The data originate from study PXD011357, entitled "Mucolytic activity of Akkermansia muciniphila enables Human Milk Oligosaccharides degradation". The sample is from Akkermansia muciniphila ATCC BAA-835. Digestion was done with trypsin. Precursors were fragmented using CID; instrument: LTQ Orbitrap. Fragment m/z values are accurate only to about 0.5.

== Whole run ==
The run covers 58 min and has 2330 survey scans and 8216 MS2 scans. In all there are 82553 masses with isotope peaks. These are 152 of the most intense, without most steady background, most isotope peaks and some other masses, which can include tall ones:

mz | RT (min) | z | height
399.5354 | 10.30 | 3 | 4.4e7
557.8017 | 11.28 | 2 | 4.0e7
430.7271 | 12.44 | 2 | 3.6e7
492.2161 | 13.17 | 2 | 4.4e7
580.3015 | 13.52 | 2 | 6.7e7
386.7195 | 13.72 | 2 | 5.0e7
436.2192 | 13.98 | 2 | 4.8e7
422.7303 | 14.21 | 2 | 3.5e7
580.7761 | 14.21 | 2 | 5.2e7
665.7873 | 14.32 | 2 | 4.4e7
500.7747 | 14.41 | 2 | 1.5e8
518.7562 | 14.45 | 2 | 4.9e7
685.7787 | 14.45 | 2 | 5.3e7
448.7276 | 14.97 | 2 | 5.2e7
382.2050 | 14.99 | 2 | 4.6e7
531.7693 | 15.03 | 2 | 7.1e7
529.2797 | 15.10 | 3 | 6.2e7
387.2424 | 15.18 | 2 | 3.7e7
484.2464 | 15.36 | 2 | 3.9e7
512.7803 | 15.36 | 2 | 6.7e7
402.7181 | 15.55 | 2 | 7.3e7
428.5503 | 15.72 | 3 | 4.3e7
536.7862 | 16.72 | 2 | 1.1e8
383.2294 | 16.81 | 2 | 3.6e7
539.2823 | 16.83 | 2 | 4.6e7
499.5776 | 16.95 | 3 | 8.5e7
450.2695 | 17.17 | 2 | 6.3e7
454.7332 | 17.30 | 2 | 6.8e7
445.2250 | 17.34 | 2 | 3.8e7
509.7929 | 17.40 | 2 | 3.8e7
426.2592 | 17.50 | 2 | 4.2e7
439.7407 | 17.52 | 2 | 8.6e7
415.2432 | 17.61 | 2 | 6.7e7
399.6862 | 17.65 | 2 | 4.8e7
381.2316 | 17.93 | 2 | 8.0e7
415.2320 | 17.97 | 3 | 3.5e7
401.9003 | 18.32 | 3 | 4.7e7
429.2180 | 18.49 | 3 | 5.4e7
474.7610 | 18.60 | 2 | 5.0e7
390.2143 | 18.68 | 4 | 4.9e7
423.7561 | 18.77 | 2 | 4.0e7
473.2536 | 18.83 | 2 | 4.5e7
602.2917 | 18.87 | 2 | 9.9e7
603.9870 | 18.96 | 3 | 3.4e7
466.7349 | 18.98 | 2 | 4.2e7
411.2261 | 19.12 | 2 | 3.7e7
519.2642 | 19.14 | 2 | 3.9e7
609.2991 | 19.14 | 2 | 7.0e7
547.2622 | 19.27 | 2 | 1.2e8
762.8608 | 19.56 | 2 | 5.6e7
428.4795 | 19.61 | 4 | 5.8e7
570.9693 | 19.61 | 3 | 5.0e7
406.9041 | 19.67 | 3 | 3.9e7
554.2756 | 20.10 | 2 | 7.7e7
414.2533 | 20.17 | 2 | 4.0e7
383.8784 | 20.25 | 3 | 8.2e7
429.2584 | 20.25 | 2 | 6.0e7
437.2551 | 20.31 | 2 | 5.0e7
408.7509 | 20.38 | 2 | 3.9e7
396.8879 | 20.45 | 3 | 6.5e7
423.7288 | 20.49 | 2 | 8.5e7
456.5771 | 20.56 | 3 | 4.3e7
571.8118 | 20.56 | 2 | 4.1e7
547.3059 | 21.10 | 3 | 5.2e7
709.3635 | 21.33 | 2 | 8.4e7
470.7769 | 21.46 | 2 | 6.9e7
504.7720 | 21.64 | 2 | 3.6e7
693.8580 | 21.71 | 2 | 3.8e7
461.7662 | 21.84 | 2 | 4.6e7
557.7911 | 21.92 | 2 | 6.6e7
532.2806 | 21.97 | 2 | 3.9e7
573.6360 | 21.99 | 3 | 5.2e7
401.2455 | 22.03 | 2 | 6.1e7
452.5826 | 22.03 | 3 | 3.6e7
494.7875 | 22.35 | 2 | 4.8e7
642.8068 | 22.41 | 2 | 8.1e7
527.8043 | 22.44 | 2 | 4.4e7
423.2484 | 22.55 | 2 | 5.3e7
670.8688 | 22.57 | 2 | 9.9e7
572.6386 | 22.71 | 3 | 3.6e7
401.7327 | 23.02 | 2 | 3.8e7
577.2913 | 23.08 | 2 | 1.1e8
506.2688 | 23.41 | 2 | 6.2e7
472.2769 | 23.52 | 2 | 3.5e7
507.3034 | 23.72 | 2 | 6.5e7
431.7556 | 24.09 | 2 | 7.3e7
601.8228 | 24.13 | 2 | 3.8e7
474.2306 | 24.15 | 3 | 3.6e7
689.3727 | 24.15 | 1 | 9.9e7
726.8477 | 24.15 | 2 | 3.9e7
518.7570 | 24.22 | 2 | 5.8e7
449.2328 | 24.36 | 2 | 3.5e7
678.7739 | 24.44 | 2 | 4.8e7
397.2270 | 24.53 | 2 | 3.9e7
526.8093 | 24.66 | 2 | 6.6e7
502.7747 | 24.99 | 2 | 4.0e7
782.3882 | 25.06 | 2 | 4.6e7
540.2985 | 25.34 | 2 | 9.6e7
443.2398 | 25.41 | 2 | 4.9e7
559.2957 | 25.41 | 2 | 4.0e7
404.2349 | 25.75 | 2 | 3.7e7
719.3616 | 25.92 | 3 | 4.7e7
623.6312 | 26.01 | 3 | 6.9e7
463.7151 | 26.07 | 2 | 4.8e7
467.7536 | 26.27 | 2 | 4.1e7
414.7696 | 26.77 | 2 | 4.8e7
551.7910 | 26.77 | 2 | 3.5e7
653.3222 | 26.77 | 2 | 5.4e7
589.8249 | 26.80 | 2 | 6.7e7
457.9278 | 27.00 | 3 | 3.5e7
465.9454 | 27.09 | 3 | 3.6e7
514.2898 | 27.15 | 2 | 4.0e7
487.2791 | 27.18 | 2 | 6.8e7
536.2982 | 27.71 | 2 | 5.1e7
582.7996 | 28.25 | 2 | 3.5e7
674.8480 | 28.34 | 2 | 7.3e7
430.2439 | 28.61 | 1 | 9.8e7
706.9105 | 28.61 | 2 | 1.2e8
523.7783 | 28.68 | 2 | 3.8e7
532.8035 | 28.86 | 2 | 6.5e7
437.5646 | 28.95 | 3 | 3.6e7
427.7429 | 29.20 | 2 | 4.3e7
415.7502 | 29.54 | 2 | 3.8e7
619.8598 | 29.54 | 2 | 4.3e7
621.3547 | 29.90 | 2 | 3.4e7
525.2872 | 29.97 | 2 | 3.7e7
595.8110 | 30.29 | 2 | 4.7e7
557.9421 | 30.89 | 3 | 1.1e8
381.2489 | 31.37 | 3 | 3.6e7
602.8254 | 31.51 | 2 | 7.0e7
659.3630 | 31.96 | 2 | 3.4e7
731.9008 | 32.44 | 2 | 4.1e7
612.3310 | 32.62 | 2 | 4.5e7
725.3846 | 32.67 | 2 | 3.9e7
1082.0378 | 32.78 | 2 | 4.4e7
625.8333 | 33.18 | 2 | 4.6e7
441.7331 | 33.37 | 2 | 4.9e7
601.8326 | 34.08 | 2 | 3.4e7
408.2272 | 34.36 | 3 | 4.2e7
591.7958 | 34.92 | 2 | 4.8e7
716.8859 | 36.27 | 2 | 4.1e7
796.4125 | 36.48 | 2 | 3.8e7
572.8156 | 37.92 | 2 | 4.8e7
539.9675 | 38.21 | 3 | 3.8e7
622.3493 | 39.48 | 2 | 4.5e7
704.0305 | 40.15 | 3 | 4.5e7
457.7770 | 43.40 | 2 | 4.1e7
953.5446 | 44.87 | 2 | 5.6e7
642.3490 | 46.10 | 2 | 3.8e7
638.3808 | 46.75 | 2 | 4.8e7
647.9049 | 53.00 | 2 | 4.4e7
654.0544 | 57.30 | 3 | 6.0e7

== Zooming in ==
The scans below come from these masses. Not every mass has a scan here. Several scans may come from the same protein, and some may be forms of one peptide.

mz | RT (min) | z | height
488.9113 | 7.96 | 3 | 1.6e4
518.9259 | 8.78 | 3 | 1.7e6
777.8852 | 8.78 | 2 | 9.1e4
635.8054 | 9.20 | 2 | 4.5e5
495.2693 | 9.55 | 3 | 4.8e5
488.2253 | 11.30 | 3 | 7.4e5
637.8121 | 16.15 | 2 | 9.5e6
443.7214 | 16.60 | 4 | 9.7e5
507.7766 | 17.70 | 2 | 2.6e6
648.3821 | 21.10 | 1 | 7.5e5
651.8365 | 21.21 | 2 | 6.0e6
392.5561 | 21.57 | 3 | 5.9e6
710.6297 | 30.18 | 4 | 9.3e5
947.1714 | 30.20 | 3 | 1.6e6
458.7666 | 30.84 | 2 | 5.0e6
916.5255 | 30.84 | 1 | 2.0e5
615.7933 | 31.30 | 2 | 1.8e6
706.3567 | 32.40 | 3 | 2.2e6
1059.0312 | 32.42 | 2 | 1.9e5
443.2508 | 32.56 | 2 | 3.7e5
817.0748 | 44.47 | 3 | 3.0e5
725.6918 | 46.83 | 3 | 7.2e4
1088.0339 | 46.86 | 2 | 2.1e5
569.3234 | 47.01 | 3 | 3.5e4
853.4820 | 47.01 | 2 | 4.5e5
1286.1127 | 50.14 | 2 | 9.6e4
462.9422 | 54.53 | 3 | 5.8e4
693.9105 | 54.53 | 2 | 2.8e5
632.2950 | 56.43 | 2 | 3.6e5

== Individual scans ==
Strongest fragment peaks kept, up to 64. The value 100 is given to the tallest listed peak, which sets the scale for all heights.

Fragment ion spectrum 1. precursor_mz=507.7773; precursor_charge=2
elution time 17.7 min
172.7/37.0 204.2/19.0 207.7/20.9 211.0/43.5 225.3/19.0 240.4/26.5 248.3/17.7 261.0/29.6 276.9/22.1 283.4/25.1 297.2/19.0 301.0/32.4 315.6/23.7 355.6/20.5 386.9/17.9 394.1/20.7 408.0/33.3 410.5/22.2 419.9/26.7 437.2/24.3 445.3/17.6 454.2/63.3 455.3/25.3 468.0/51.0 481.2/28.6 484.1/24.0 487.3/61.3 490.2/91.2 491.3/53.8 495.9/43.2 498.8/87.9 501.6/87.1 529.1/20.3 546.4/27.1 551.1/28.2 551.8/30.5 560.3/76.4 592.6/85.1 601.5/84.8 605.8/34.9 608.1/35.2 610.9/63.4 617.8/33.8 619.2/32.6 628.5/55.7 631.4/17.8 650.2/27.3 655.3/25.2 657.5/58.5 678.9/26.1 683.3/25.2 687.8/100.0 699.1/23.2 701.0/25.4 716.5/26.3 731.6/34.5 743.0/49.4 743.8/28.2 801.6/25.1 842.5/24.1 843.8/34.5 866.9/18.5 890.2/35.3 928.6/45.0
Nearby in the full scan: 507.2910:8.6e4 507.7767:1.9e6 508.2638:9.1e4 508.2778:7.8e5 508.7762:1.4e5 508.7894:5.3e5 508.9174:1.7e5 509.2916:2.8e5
What it could be:
#1 TAVDLEAPAK (confidence 90%)
Assignments:
172.7 → b2
386.9 → b4
498.8 → precursor-H2O++
743.0 → y7

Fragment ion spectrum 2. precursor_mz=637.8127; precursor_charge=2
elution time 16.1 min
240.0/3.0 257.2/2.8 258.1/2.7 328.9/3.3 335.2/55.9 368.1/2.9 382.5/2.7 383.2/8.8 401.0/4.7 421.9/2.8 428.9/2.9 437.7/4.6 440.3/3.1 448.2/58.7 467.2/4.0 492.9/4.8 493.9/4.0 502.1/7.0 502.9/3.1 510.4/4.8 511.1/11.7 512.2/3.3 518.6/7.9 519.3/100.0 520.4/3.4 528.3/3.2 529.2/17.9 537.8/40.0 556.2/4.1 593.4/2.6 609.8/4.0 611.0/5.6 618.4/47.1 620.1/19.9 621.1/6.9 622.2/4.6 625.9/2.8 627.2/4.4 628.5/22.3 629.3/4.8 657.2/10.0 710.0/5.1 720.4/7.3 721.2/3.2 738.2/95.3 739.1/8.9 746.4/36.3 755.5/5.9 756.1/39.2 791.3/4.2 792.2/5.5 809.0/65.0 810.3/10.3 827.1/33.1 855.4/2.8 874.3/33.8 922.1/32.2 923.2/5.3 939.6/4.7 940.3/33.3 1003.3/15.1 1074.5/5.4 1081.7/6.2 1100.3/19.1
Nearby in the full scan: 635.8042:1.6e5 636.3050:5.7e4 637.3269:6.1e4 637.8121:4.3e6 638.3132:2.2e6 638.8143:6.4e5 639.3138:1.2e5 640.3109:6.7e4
What it could be:
#1 EAAEQQVALC(+57.02)R (confidence 99%)
Assignments:
335.2 → y2
383.2 → b4-H2O
401.0 → b4
437.7 → y7++
448.2 → y3
511.1 → b5-H2O
519.3 → y4
520.4 → y4 iso1
529.2 → b5
537.8 → y9++
618.4 → y5
628.5 → precursor-H2O++
657.2 → b6
738.2 → b7-H2O
739.1 → b7-H2O iso1
746.4 → y6
756.1 → b7
810.3 → b8-NH3
827.1 → b8
874.3 → y7
940.3 → b9
1003.3 → y8
1074.5 → y9
1100.3 → b10

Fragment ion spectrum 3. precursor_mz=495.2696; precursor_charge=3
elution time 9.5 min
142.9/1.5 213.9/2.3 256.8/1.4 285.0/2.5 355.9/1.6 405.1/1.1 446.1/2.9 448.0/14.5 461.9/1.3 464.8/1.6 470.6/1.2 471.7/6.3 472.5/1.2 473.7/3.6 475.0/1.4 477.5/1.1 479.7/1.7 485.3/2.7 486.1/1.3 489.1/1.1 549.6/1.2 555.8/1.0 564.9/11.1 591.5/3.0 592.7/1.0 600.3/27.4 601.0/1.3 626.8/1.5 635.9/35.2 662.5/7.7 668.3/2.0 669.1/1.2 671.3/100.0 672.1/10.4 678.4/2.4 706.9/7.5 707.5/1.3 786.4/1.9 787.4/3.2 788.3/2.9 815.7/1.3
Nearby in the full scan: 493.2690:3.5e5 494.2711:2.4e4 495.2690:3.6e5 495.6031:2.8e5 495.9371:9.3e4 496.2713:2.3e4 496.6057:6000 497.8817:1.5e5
What it could be:
#1 AAAAAAEMEKKPAPK (confidence 99%)
Assignments:
213.9 → b3
285.0 → b4
448.0 → y13+++
471.7 → y14+++
564.9 → y10++
600.3 → y11++
635.9 → y12++
671.3 → y13++
706.9 → y14++

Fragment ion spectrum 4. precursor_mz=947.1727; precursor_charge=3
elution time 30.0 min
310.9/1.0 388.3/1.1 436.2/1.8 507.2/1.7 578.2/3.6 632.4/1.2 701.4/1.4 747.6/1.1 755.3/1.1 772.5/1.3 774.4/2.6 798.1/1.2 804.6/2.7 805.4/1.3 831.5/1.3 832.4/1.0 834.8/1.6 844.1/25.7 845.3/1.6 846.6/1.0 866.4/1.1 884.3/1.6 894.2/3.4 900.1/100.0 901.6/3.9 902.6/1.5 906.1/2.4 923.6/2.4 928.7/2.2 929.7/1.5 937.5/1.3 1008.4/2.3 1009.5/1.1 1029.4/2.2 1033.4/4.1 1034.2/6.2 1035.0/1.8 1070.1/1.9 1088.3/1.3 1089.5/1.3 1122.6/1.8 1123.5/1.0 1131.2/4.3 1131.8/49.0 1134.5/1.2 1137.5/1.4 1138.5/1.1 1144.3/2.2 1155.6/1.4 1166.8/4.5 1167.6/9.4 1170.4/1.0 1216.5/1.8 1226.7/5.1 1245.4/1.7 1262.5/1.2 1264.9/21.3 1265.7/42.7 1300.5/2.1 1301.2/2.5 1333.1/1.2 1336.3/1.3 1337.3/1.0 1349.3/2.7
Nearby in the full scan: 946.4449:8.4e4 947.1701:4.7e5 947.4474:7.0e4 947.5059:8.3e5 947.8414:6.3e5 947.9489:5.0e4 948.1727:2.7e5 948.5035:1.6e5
What it could be:
#1 AAPAPVAPVPAPAKNELTDEQAEAIAAAR (confidence 99%)
Assignments:
578.2 → b7
774.4 → b9
844.1 → y25+++
900.1 → y27+++ or y9
906.1 → b19++
923.6 → y28+++
1029.4 → y10
1033.4 → y20++
1131.8 → y22++
1144.3 → y11
1167.6 → y23++
1226.7 → b25++
1264.9 → y25++
1300.5 → y26++
1349.3 → y27++

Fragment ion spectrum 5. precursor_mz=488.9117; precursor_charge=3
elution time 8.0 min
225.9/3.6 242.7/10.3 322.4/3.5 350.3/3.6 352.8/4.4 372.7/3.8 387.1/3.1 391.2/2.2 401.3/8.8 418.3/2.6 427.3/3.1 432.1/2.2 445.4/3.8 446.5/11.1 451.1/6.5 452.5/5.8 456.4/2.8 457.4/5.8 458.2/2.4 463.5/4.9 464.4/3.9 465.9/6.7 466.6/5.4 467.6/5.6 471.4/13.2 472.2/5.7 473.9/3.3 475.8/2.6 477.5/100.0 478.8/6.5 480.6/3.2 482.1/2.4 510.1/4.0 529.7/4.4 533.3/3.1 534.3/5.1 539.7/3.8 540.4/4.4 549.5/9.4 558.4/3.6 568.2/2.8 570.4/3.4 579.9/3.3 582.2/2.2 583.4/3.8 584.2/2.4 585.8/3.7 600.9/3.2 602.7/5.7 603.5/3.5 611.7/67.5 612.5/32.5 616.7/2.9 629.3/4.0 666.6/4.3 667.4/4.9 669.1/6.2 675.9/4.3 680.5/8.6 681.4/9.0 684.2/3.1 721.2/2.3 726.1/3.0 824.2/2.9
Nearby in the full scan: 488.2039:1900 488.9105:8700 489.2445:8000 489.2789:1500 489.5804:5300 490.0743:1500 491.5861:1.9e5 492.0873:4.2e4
What it could be:
#1 NQGSQQTYTGRPK (confidence 99%)
Assignments:
387.1 → b4
457.4 → y4
558.4 → y5
611.7 → y11++ or b11++

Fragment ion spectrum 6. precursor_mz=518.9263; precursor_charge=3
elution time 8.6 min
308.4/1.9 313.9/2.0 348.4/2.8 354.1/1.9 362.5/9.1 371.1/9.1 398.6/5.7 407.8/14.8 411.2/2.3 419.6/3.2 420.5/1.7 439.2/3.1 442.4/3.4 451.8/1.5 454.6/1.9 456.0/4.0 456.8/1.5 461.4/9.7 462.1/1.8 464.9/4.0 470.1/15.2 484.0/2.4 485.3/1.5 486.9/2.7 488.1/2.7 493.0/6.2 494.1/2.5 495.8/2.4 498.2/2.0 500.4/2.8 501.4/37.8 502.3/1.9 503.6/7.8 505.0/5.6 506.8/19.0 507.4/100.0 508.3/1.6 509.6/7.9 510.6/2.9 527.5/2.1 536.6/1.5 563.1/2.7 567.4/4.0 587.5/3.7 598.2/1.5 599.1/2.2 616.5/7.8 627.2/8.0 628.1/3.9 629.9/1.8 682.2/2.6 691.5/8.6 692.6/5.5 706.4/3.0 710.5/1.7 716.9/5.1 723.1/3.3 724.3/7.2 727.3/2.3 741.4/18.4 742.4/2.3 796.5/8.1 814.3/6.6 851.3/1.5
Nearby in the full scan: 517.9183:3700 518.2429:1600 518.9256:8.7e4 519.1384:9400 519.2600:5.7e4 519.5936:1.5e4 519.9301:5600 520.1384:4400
What it could be:
#1 QRVENNPTDPQTR (confidence 90%)
Assignments:
362.5 → b6-H2O++ or b6-NH3++
371.1 → b6++
407.8 → y7++
461.4 → b8-H2O++
464.9 → y8++
470.1 → b8++
501.4 → y4
502.3 → y4 iso1
741.4 → b6
742.4 → b6 iso1
814.3 → y7

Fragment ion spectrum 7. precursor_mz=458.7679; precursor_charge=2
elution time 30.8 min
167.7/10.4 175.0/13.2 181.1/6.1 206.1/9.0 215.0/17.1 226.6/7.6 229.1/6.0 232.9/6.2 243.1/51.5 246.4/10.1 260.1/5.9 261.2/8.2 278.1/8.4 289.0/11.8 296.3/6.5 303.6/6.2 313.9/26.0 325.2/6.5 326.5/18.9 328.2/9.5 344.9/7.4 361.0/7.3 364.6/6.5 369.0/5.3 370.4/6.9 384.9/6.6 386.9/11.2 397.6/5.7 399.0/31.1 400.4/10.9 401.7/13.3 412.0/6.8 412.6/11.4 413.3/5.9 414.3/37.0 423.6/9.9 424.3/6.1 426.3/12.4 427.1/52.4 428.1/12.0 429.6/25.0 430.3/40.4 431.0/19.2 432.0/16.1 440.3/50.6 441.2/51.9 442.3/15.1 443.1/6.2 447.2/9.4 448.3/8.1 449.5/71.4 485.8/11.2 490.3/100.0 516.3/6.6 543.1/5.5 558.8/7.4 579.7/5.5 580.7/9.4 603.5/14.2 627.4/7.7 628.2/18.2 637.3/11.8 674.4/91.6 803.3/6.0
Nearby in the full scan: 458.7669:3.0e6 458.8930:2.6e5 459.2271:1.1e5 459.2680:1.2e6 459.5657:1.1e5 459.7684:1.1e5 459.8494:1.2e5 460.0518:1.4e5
What it could be:
#1 LEAIPFAR (confidence 99%)
Assignments:
175.0 → y1
215.0 → a2
229.1 → y2-NH3
243.1 → b2
296.3 → b3-H2O
313.9 → b3
427.1 → b4
428.1 → b4 iso1
449.5 → precursor-H2O++
490.3 → y4
603.5 → y5
674.4 → y6
803.3 → y7

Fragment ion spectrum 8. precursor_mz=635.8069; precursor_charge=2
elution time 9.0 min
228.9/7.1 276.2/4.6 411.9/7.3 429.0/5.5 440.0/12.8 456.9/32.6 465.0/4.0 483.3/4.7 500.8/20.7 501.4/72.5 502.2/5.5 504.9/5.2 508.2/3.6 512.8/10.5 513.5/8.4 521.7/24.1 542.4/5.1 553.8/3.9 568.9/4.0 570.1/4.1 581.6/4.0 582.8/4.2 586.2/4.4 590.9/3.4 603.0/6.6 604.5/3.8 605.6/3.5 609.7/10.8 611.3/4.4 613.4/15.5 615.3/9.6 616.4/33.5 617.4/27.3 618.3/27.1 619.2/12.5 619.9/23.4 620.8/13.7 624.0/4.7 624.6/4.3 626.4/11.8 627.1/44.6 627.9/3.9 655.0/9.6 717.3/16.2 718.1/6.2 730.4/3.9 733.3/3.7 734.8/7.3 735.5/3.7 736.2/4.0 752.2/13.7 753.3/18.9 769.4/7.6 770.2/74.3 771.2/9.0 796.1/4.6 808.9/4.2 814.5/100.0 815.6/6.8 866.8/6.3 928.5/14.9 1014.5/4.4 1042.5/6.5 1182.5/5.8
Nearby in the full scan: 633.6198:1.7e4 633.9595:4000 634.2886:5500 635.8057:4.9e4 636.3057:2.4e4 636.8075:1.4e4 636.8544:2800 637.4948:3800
Against scan 6, the neutral mass is about 284.16 Da lighter. The peaks in common include that scan's y4 and y7. Moved by the same mass: scan 6's b6 to 456.9 (b4 here).
What it could be:
#1 VENNPTDPQTR (confidence 99%)
Assignments:
228.9 → b2
276.2 → y2
429.0 → a4
440.0 → b4-NH3
456.9 → b4
483.3 → y4-H2O
501.4 → y4
512.8 → y9-H2O++
521.7 → y9++
586.2 → y10++
616.4 → y5
627.1 → precursor-H2O++
655.0 → b6
717.3 → y6
718.1 → y6 iso1
752.2 → b7-H2O
753.3 → b7-NH3
770.2 → b7
771.2 → b7 iso1
814.5 → y7
815.6 → y7 iso1
928.5 → y8
1042.5 → y9

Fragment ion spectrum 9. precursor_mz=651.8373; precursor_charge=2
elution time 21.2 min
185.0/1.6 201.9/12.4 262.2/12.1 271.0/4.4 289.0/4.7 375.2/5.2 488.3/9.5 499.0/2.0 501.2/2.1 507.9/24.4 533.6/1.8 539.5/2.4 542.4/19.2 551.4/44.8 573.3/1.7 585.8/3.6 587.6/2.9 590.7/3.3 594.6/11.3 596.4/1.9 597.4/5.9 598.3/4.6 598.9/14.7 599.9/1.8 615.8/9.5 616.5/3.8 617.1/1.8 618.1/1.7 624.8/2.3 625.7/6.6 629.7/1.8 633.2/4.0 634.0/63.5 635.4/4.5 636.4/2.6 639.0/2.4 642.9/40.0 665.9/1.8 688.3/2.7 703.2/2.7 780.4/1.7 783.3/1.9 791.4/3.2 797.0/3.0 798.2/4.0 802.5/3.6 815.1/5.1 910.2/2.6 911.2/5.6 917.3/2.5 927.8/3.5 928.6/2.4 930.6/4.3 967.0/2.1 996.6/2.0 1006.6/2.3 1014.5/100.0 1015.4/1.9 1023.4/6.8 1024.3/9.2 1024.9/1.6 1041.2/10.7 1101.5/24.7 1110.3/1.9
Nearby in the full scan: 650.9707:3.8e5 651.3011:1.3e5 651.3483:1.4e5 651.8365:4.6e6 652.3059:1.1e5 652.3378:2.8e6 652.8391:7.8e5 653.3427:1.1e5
What it could be:
#1 NSSPDNTVLLSR (confidence 99%)
Assignments:
185.0 → b2-NH3
201.9 → b2
262.2 → y2
271.0 → b3-H2O
289.0 → b3
375.2 → y3
488.3 → y4
501.2 → b5
507.9 → y9++
542.4 → y10-H2O++
551.4 → y10++
594.6 → y11++
642.9 → precursor-H2O++
688.3 → y6
798.2 → b8-NH3
802.5 → y7
815.1 → b8
910.2 → b9-H2O
1014.5 → y9
1015.4 → y9 iso1
1023.4 → b10-H2O
1024.3 → b10-NH3
1101.5 → y10

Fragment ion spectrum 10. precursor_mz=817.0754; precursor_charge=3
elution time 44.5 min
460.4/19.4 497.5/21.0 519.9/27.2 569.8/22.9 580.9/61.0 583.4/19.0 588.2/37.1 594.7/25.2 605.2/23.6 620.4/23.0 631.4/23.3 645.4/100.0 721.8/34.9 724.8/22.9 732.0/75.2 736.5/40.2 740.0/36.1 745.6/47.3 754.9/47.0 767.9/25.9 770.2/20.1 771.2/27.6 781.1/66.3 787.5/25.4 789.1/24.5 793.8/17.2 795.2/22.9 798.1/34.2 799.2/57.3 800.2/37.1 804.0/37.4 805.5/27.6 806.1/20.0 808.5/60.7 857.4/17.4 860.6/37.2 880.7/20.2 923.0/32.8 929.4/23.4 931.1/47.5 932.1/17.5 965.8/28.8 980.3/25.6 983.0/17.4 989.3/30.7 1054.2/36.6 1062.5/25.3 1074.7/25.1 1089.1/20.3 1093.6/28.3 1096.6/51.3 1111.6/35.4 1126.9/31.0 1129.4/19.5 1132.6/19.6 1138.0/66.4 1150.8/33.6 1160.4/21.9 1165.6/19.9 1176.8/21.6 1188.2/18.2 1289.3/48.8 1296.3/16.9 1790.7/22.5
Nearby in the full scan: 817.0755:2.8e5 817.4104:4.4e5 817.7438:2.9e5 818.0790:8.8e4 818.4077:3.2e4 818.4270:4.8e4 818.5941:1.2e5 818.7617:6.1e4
What it could be:
#1 MIETITEEQLTPQQAEFWVR (confidence 90%)
Assignments:
460.4 → y3
580.9 → y9++
588.2 → b5
594.7 → b10++
631.4 → y10++
645.4 → b11++
736.5 → y5
857.4 → b15++
880.7 → y14++
929.4 → b8-H2O
931.1 → y15++
1138.0 → b19++
1160.4 → y9
1289.3 → b11

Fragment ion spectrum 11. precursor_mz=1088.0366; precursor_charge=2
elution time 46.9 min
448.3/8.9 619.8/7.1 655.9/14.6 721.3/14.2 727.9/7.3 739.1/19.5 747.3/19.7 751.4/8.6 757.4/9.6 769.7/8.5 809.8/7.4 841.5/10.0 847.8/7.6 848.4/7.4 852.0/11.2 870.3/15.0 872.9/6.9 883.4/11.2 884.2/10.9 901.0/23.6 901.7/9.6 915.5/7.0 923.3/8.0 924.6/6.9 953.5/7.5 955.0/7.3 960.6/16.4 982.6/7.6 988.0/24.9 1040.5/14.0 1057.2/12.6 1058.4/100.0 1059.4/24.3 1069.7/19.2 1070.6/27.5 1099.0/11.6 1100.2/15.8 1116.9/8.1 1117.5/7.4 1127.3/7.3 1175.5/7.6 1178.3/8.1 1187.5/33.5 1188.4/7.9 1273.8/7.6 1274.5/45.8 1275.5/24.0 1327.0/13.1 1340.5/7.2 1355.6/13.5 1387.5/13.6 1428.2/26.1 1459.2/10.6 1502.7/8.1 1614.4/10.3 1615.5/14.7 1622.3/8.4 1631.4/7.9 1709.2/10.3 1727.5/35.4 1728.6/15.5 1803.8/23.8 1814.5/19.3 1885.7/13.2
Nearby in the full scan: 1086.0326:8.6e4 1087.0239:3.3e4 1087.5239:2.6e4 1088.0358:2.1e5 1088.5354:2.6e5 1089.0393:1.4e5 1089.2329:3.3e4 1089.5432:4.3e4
What it could be:
#1 NASVTAEDISEPLTWISADR (confidence 99%)
Assignments:
655.9 → b7-NH3
747.3 → y6
848.4 → y7
852.0 → y15++
883.4 → b9-H2O
901.0 → b9
1040.5 → y9-H2O
1058.4 → y9
1059.4 → y9 iso1
1100.2 → b11-NH3
1117.5 → b11
1187.5 → y10
1188.4 → y10 iso1
1274.5 → y11
1275.5 → y11 iso1
1387.5 → y12
1502.7 → y13
1614.4 → b15
1631.4 → y14
1727.5 → b16
1728.6 → b16 iso1
1803.8 → y16
1814.5 → b17
1885.7 → b18

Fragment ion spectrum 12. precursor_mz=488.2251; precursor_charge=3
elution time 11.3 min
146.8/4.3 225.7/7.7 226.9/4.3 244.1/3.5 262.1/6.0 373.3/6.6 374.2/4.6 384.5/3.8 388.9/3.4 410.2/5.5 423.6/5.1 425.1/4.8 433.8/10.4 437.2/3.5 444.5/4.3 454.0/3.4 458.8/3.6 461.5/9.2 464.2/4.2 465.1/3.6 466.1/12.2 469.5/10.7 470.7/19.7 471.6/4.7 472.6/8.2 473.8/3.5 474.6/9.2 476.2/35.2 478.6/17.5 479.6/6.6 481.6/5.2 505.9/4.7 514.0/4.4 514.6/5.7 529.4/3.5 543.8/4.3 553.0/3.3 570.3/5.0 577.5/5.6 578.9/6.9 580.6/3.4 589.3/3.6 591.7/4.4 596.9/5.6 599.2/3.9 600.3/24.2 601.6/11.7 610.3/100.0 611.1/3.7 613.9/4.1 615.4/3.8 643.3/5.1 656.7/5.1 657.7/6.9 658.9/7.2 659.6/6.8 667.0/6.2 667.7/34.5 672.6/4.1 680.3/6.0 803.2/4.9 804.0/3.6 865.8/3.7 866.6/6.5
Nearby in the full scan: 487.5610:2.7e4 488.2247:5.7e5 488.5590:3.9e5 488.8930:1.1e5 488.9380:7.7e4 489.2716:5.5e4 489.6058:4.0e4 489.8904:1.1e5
What it could be:
#1 KDPQKWEDEC(+57.02)K (confidence 99%)
Assignments:
433.8 → y6++
469.5 → b4
601.6 → y9-H2O++
610.3 → y9++
667.7 → y10++
680.3 → y5
866.6 → y6

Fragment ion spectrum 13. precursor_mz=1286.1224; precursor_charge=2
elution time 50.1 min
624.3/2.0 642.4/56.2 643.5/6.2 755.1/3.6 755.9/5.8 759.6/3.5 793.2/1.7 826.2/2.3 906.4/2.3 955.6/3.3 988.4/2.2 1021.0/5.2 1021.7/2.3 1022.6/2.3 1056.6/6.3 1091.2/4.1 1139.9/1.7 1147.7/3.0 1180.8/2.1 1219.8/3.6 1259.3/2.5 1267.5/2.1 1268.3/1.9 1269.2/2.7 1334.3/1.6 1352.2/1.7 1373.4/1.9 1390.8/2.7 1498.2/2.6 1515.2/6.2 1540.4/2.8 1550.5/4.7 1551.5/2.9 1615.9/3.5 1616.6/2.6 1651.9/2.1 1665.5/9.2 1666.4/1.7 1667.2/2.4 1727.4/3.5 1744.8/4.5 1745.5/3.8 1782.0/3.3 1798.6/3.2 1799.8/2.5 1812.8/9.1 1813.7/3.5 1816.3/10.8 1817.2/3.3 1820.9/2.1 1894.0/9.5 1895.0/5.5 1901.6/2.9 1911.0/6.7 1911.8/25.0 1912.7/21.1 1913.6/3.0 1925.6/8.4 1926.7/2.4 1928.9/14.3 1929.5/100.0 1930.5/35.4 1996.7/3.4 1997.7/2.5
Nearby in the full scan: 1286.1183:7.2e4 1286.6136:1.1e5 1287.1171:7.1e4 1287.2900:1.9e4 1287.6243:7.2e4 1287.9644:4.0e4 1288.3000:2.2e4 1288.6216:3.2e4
What it could be:
#1 FELGQALFDC(+57.02)GNYTEAIPELQR (confidence 99%)
Assignments:
642.4 → y5
643.5 → y5 iso1
755.1 → y6
826.2 → y7
1334.3 → b12-H2O
1352.2 → b12
1373.4 → y12-NH3
1498.2 → b13-NH3
1550.5 → y13
1551.5 → y13 iso1
1616.6 → b14
1665.5 → y14
1666.4 → y14 iso1
1727.4 → b15-H2O
1745.5 → b15
1798.6 → b16-H2O
1799.8 → b16-H2O iso1
1812.8 → y15
1813.7 → y15 iso1
1816.3 → b16
1817.2 → b16 iso1
1901.6 → a17
1911.8 → b17-H2O
1925.6 → y16
1926.7 → y16 iso1
1929.5 → b17
1930.5 → b17 iso1
1996.7 → y17
1997.7 → y17 iso1

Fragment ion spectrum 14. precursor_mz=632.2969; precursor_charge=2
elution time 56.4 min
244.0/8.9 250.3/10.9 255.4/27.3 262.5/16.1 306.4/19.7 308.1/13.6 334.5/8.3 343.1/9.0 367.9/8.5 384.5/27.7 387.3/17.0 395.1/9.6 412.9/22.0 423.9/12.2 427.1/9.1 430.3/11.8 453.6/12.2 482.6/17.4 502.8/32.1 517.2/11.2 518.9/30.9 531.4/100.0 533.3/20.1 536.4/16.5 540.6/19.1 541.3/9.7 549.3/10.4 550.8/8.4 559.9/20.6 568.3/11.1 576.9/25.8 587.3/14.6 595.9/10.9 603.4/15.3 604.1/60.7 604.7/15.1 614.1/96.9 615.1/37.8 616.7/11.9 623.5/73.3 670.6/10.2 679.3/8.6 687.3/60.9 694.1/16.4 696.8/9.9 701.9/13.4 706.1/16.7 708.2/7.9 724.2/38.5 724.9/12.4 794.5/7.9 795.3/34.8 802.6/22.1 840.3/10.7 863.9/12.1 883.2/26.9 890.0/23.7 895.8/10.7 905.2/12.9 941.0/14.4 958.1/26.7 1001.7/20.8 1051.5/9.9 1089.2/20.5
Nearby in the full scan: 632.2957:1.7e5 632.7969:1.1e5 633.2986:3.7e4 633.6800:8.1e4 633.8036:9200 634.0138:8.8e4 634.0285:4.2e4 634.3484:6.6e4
What it could be:
#1 DFSNLFSFMR (confidence 98%)
Assignments:
623.5 → precursor-H2O++
687.3 → y5
724.2 → b6
794.5 → b7-NH3

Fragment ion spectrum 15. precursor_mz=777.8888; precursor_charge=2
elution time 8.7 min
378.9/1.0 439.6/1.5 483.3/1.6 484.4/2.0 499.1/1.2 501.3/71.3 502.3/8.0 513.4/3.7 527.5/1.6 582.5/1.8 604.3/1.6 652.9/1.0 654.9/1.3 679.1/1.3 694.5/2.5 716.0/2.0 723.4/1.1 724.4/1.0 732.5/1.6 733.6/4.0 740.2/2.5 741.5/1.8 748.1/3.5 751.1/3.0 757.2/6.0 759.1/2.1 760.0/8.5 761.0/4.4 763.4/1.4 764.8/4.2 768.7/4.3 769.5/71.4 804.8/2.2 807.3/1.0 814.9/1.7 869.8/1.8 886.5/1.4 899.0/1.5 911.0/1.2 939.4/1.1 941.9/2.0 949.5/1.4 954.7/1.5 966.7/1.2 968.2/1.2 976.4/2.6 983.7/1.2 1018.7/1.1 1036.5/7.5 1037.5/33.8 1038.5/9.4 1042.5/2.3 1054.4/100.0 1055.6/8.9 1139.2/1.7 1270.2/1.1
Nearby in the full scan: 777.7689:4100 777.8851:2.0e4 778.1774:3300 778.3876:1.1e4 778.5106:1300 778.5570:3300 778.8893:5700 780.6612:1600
Compared with scan 8, the neutral mass is about 284.16 Da heavier. The peaks in common include scan 8's y4 and y9. Shifted by that mass: scan 8's b2 to 513.4 (b4 here), b7 to 1054.4 (b9 here).
What it could be:
#1 QRVENNPTDPQTR (confidence 90%)
Assignments:
484.4 → y4-NH3
501.3 → y4
502.3 → y4 iso1
513.4 → b4
1036.5 → b9-H2O
1037.5 → b9-NH3
1038.5 → b9-NH3 iso1
1042.5 → y9
1054.4 → b9
1055.6 → b9 iso1

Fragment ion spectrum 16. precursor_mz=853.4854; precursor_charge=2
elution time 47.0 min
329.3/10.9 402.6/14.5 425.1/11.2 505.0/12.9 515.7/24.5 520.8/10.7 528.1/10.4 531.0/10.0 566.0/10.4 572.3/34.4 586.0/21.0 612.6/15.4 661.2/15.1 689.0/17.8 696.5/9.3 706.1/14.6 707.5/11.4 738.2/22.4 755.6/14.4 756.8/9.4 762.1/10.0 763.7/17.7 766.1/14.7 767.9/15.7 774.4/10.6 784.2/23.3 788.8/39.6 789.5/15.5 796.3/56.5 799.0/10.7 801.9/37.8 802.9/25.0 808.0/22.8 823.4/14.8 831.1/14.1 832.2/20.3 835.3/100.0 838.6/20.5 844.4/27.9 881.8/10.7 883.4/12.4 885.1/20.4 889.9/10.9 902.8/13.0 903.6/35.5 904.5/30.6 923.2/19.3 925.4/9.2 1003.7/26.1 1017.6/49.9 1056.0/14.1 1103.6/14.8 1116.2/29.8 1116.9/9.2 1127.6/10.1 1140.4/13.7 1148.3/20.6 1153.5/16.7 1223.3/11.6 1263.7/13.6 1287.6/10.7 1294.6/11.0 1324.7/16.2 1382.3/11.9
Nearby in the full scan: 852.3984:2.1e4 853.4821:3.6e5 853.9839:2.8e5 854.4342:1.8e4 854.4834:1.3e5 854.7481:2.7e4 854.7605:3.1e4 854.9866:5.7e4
What it could be:
#1 GTGGGLFVITPTPITFK (confidence 90%)
Assignments:
425.1 → b6-H2O
572.3 → b7-H2O
774.4 → y15++ or a9
844.4 → precursor-H2O++
903.6 → b10
904.5 → y8
1017.6 → y9
1263.7 → y11

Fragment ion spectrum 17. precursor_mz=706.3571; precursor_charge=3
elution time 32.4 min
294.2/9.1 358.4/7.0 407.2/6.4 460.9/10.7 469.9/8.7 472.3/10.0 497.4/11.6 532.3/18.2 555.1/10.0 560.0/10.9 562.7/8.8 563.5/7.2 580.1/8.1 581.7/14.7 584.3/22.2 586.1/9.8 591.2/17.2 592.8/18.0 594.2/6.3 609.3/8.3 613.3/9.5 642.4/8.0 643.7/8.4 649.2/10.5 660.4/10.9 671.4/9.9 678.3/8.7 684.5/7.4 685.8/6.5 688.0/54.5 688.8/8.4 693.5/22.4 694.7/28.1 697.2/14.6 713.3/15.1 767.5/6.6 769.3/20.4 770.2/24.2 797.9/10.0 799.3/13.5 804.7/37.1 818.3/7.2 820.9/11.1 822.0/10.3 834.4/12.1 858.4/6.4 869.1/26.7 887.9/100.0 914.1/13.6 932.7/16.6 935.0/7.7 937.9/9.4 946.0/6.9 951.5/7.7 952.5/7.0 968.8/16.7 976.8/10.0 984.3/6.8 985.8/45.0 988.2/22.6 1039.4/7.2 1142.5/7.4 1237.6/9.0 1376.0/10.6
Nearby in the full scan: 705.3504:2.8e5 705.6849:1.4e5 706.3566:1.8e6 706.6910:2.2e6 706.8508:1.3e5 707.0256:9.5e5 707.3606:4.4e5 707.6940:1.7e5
What it could be:
#1 AAAEPDNKELQEQLAQFSK (confidence 99%)
Assignments:
555.1 → b6
580.1 → y5
584.3 → b11++
649.2 → b12++
693.5 → y6
713.3 → b13++
769.3 → b14++ or a8
804.7 → b15++
869.1 → b16++
887.9 → y15++
985.8 → b18++
988.2 → y17++
1039.4 → b10

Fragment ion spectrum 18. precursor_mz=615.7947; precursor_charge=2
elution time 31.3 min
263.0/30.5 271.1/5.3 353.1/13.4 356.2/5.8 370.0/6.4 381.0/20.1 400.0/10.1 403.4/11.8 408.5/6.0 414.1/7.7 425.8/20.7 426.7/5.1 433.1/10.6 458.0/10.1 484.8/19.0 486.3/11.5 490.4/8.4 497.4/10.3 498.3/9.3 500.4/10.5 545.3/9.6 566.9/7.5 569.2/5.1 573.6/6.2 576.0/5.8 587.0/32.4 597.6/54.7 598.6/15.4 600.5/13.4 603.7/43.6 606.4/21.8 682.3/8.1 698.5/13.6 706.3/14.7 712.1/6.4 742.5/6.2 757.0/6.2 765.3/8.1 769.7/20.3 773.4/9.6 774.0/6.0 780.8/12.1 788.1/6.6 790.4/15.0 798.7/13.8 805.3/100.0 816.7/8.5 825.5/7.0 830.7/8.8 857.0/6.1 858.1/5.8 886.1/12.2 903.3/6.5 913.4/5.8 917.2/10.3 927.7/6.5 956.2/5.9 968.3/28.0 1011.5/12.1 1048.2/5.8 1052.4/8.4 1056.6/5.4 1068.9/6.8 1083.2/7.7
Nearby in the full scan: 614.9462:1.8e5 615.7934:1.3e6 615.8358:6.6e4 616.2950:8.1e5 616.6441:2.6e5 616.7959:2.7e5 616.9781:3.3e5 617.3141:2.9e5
What it could be:
#1 DFYPEIYQR (confidence 25%)
Assignments:
263.0 → b2
484.8 → y7++
765.3 → b6
805.3 → y6
968.3 → y7

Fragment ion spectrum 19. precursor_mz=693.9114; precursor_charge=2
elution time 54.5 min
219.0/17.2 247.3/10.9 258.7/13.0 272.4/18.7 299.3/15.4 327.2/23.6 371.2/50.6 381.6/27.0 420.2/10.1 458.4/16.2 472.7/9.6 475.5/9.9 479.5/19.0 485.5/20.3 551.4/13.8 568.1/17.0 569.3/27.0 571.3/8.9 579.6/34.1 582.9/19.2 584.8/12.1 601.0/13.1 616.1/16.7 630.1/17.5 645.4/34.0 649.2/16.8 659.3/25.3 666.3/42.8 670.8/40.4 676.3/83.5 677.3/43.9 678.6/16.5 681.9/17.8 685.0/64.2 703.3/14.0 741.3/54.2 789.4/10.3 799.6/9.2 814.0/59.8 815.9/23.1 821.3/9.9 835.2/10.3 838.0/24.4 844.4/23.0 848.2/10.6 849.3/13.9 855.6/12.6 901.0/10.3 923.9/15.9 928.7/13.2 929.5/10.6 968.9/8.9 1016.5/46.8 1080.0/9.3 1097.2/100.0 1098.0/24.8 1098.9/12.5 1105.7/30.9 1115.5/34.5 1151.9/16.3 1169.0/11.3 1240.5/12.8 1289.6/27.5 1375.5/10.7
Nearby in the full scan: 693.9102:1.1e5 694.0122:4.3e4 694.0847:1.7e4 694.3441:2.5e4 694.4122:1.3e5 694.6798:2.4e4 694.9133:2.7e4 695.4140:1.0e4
What it could be:
#1 AFSLLNGLLSVPR (confidence 99%)
Assignments:
219.0 → b2
371.2 → y3
458.4 → y4
571.3 → y5
584.8 → y11++
685.0 → precursor-H2O++
703.3 → b7
741.3 → y7
855.6 → y8
1016.5 → b10
1115.5 → b11

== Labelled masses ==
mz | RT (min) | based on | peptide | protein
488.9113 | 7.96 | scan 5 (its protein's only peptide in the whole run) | NQGSQQTYTGRPK | Glucan endo-1,3-beta-D-glucosidase (B2UQ26) (rests on one peptide)
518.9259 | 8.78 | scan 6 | QRVENNPTDPQTR | Tetratricopeptide repeat protein (B2UKZ2)
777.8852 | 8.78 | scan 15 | QRVENNPTDPQTR | Tetratricopeptide repeat protein (B2UKZ2)
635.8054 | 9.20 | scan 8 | VENNPTDPQTR | Tetratricopeptide repeat protein (B2UKZ2)
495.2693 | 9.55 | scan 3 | AAAAAAEMEKKPAPK | Molecular chaperone DnaK (A0AAX0WNB7)
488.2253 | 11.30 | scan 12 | KDPQKWEDEC(+57.02)K | HEAT repeat domain-containing protein (B2UNE6)
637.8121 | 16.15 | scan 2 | EAAEQQVALC(+57.02)R | Tetratricopeptide repeat protein (B2UKZ2)
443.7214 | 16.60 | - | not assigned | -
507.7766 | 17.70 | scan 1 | TAVDLEAPAK | Molecular chaperone DnaK (A0AAX0WNB7)
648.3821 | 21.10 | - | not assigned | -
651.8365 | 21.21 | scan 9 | NSSPDNTVLLSR | Organic solvent tolerance protein OstA-like protein (B2UKY8)
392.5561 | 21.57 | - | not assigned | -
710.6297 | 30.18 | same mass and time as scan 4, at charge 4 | AAPAPVAPVPAPAKNELTDEQAEAIAAAR | Molecular chaperone DnaK (A0AAX0WNB7)
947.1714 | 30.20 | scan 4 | AAPAPVAPVPAPAKNELTDEQAEAIAAAR | Molecular chaperone DnaK (A0AAX0WNB7)
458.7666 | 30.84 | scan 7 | LEAIPFAR | Molecular chaperone DnaK (A0AAX0WNB7)
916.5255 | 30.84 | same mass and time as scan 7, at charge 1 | LEAIPFAR | Molecular chaperone DnaK (A0AAX0WNB7)
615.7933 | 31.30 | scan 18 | DFYPEIYQR (only a guess) | Organic solvent tolerance protein OstA-like protein (B2UKY8), if the peptide is right
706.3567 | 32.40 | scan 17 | AAAEPDNKELQEQLAQFSK | Tetratricopeptide repeat protein (B2UKZ2)
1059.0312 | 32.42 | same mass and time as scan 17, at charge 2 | AAAEPDNKELQEQLAQFSK | Tetratricopeptide repeat protein (B2UKZ2)
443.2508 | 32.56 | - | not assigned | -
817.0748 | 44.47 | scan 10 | MIETITEEQLTPQQAEFWVR | Tetratricopeptide repeat protein (B2UKZ2)
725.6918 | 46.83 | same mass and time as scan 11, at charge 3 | NASVTAEDISEPLTWISADR | Organic solvent tolerance protein OstA-like protein (B2UKY8)
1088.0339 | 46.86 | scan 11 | NASVTAEDISEPLTWISADR | Organic solvent tolerance protein OstA-like protein (B2UKY8)
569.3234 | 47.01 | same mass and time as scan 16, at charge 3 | GTGGGLFVITPTPITFK | HEAT repeat domain-containing protein (B2UNE6)
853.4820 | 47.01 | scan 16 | GTGGGLFVITPTPITFK | HEAT repeat domain-containing protein (B2UNE6)
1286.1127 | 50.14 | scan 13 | FELGQALFDC(+57.02)GNYTEAIPELQR | Tetratricopeptide repeat protein (B2UKZ2)
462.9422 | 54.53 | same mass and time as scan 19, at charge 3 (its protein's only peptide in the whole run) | AFSLLNGLLSVPR | ABC transporter permease (B2ULY2) (rests on one peptide)
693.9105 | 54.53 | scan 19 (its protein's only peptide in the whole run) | AFSLLNGLLSVPR | ABC transporter permease (B2ULY2) (rests on one peptide)
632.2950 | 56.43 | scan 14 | DFSNLFSFMR | Organic solvent tolerance protein OstA-like protein (B2UKY8)

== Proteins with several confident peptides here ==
- Scans 1, 3, 4 and 7: 4 peptides of Molecular chaperone DnaK (CXT95_01490, A0AAX0WNB7). These scans cover residues 31-40, 61-75, 85-113 and 222-229 of its 274 residues.
- Scans 2, 6, 8, 10, 13, 15 and 17: 6 peptides of Tetratricopeptide repeat protein (Amuc_1443, B2UKZ2). These scans cover residues 1-20 and 303-367 of its 460 residues.
- Scans 9, 11 and 14: 3 peptides of Organic solvent tolerance protein OstA-like protein (Amuc_1439, B2UKY8). These scans cover residues 179-198, 380-391 and 646-655 of its 795 residues. Scan 18 may belong here too.
- Scans 12 and 16: 2 peptides of HEAT repeat domain-containing protein (Amuc_0420, B2UNE6). These scans cover residues 237-253 and 417-427 of its 505 residues.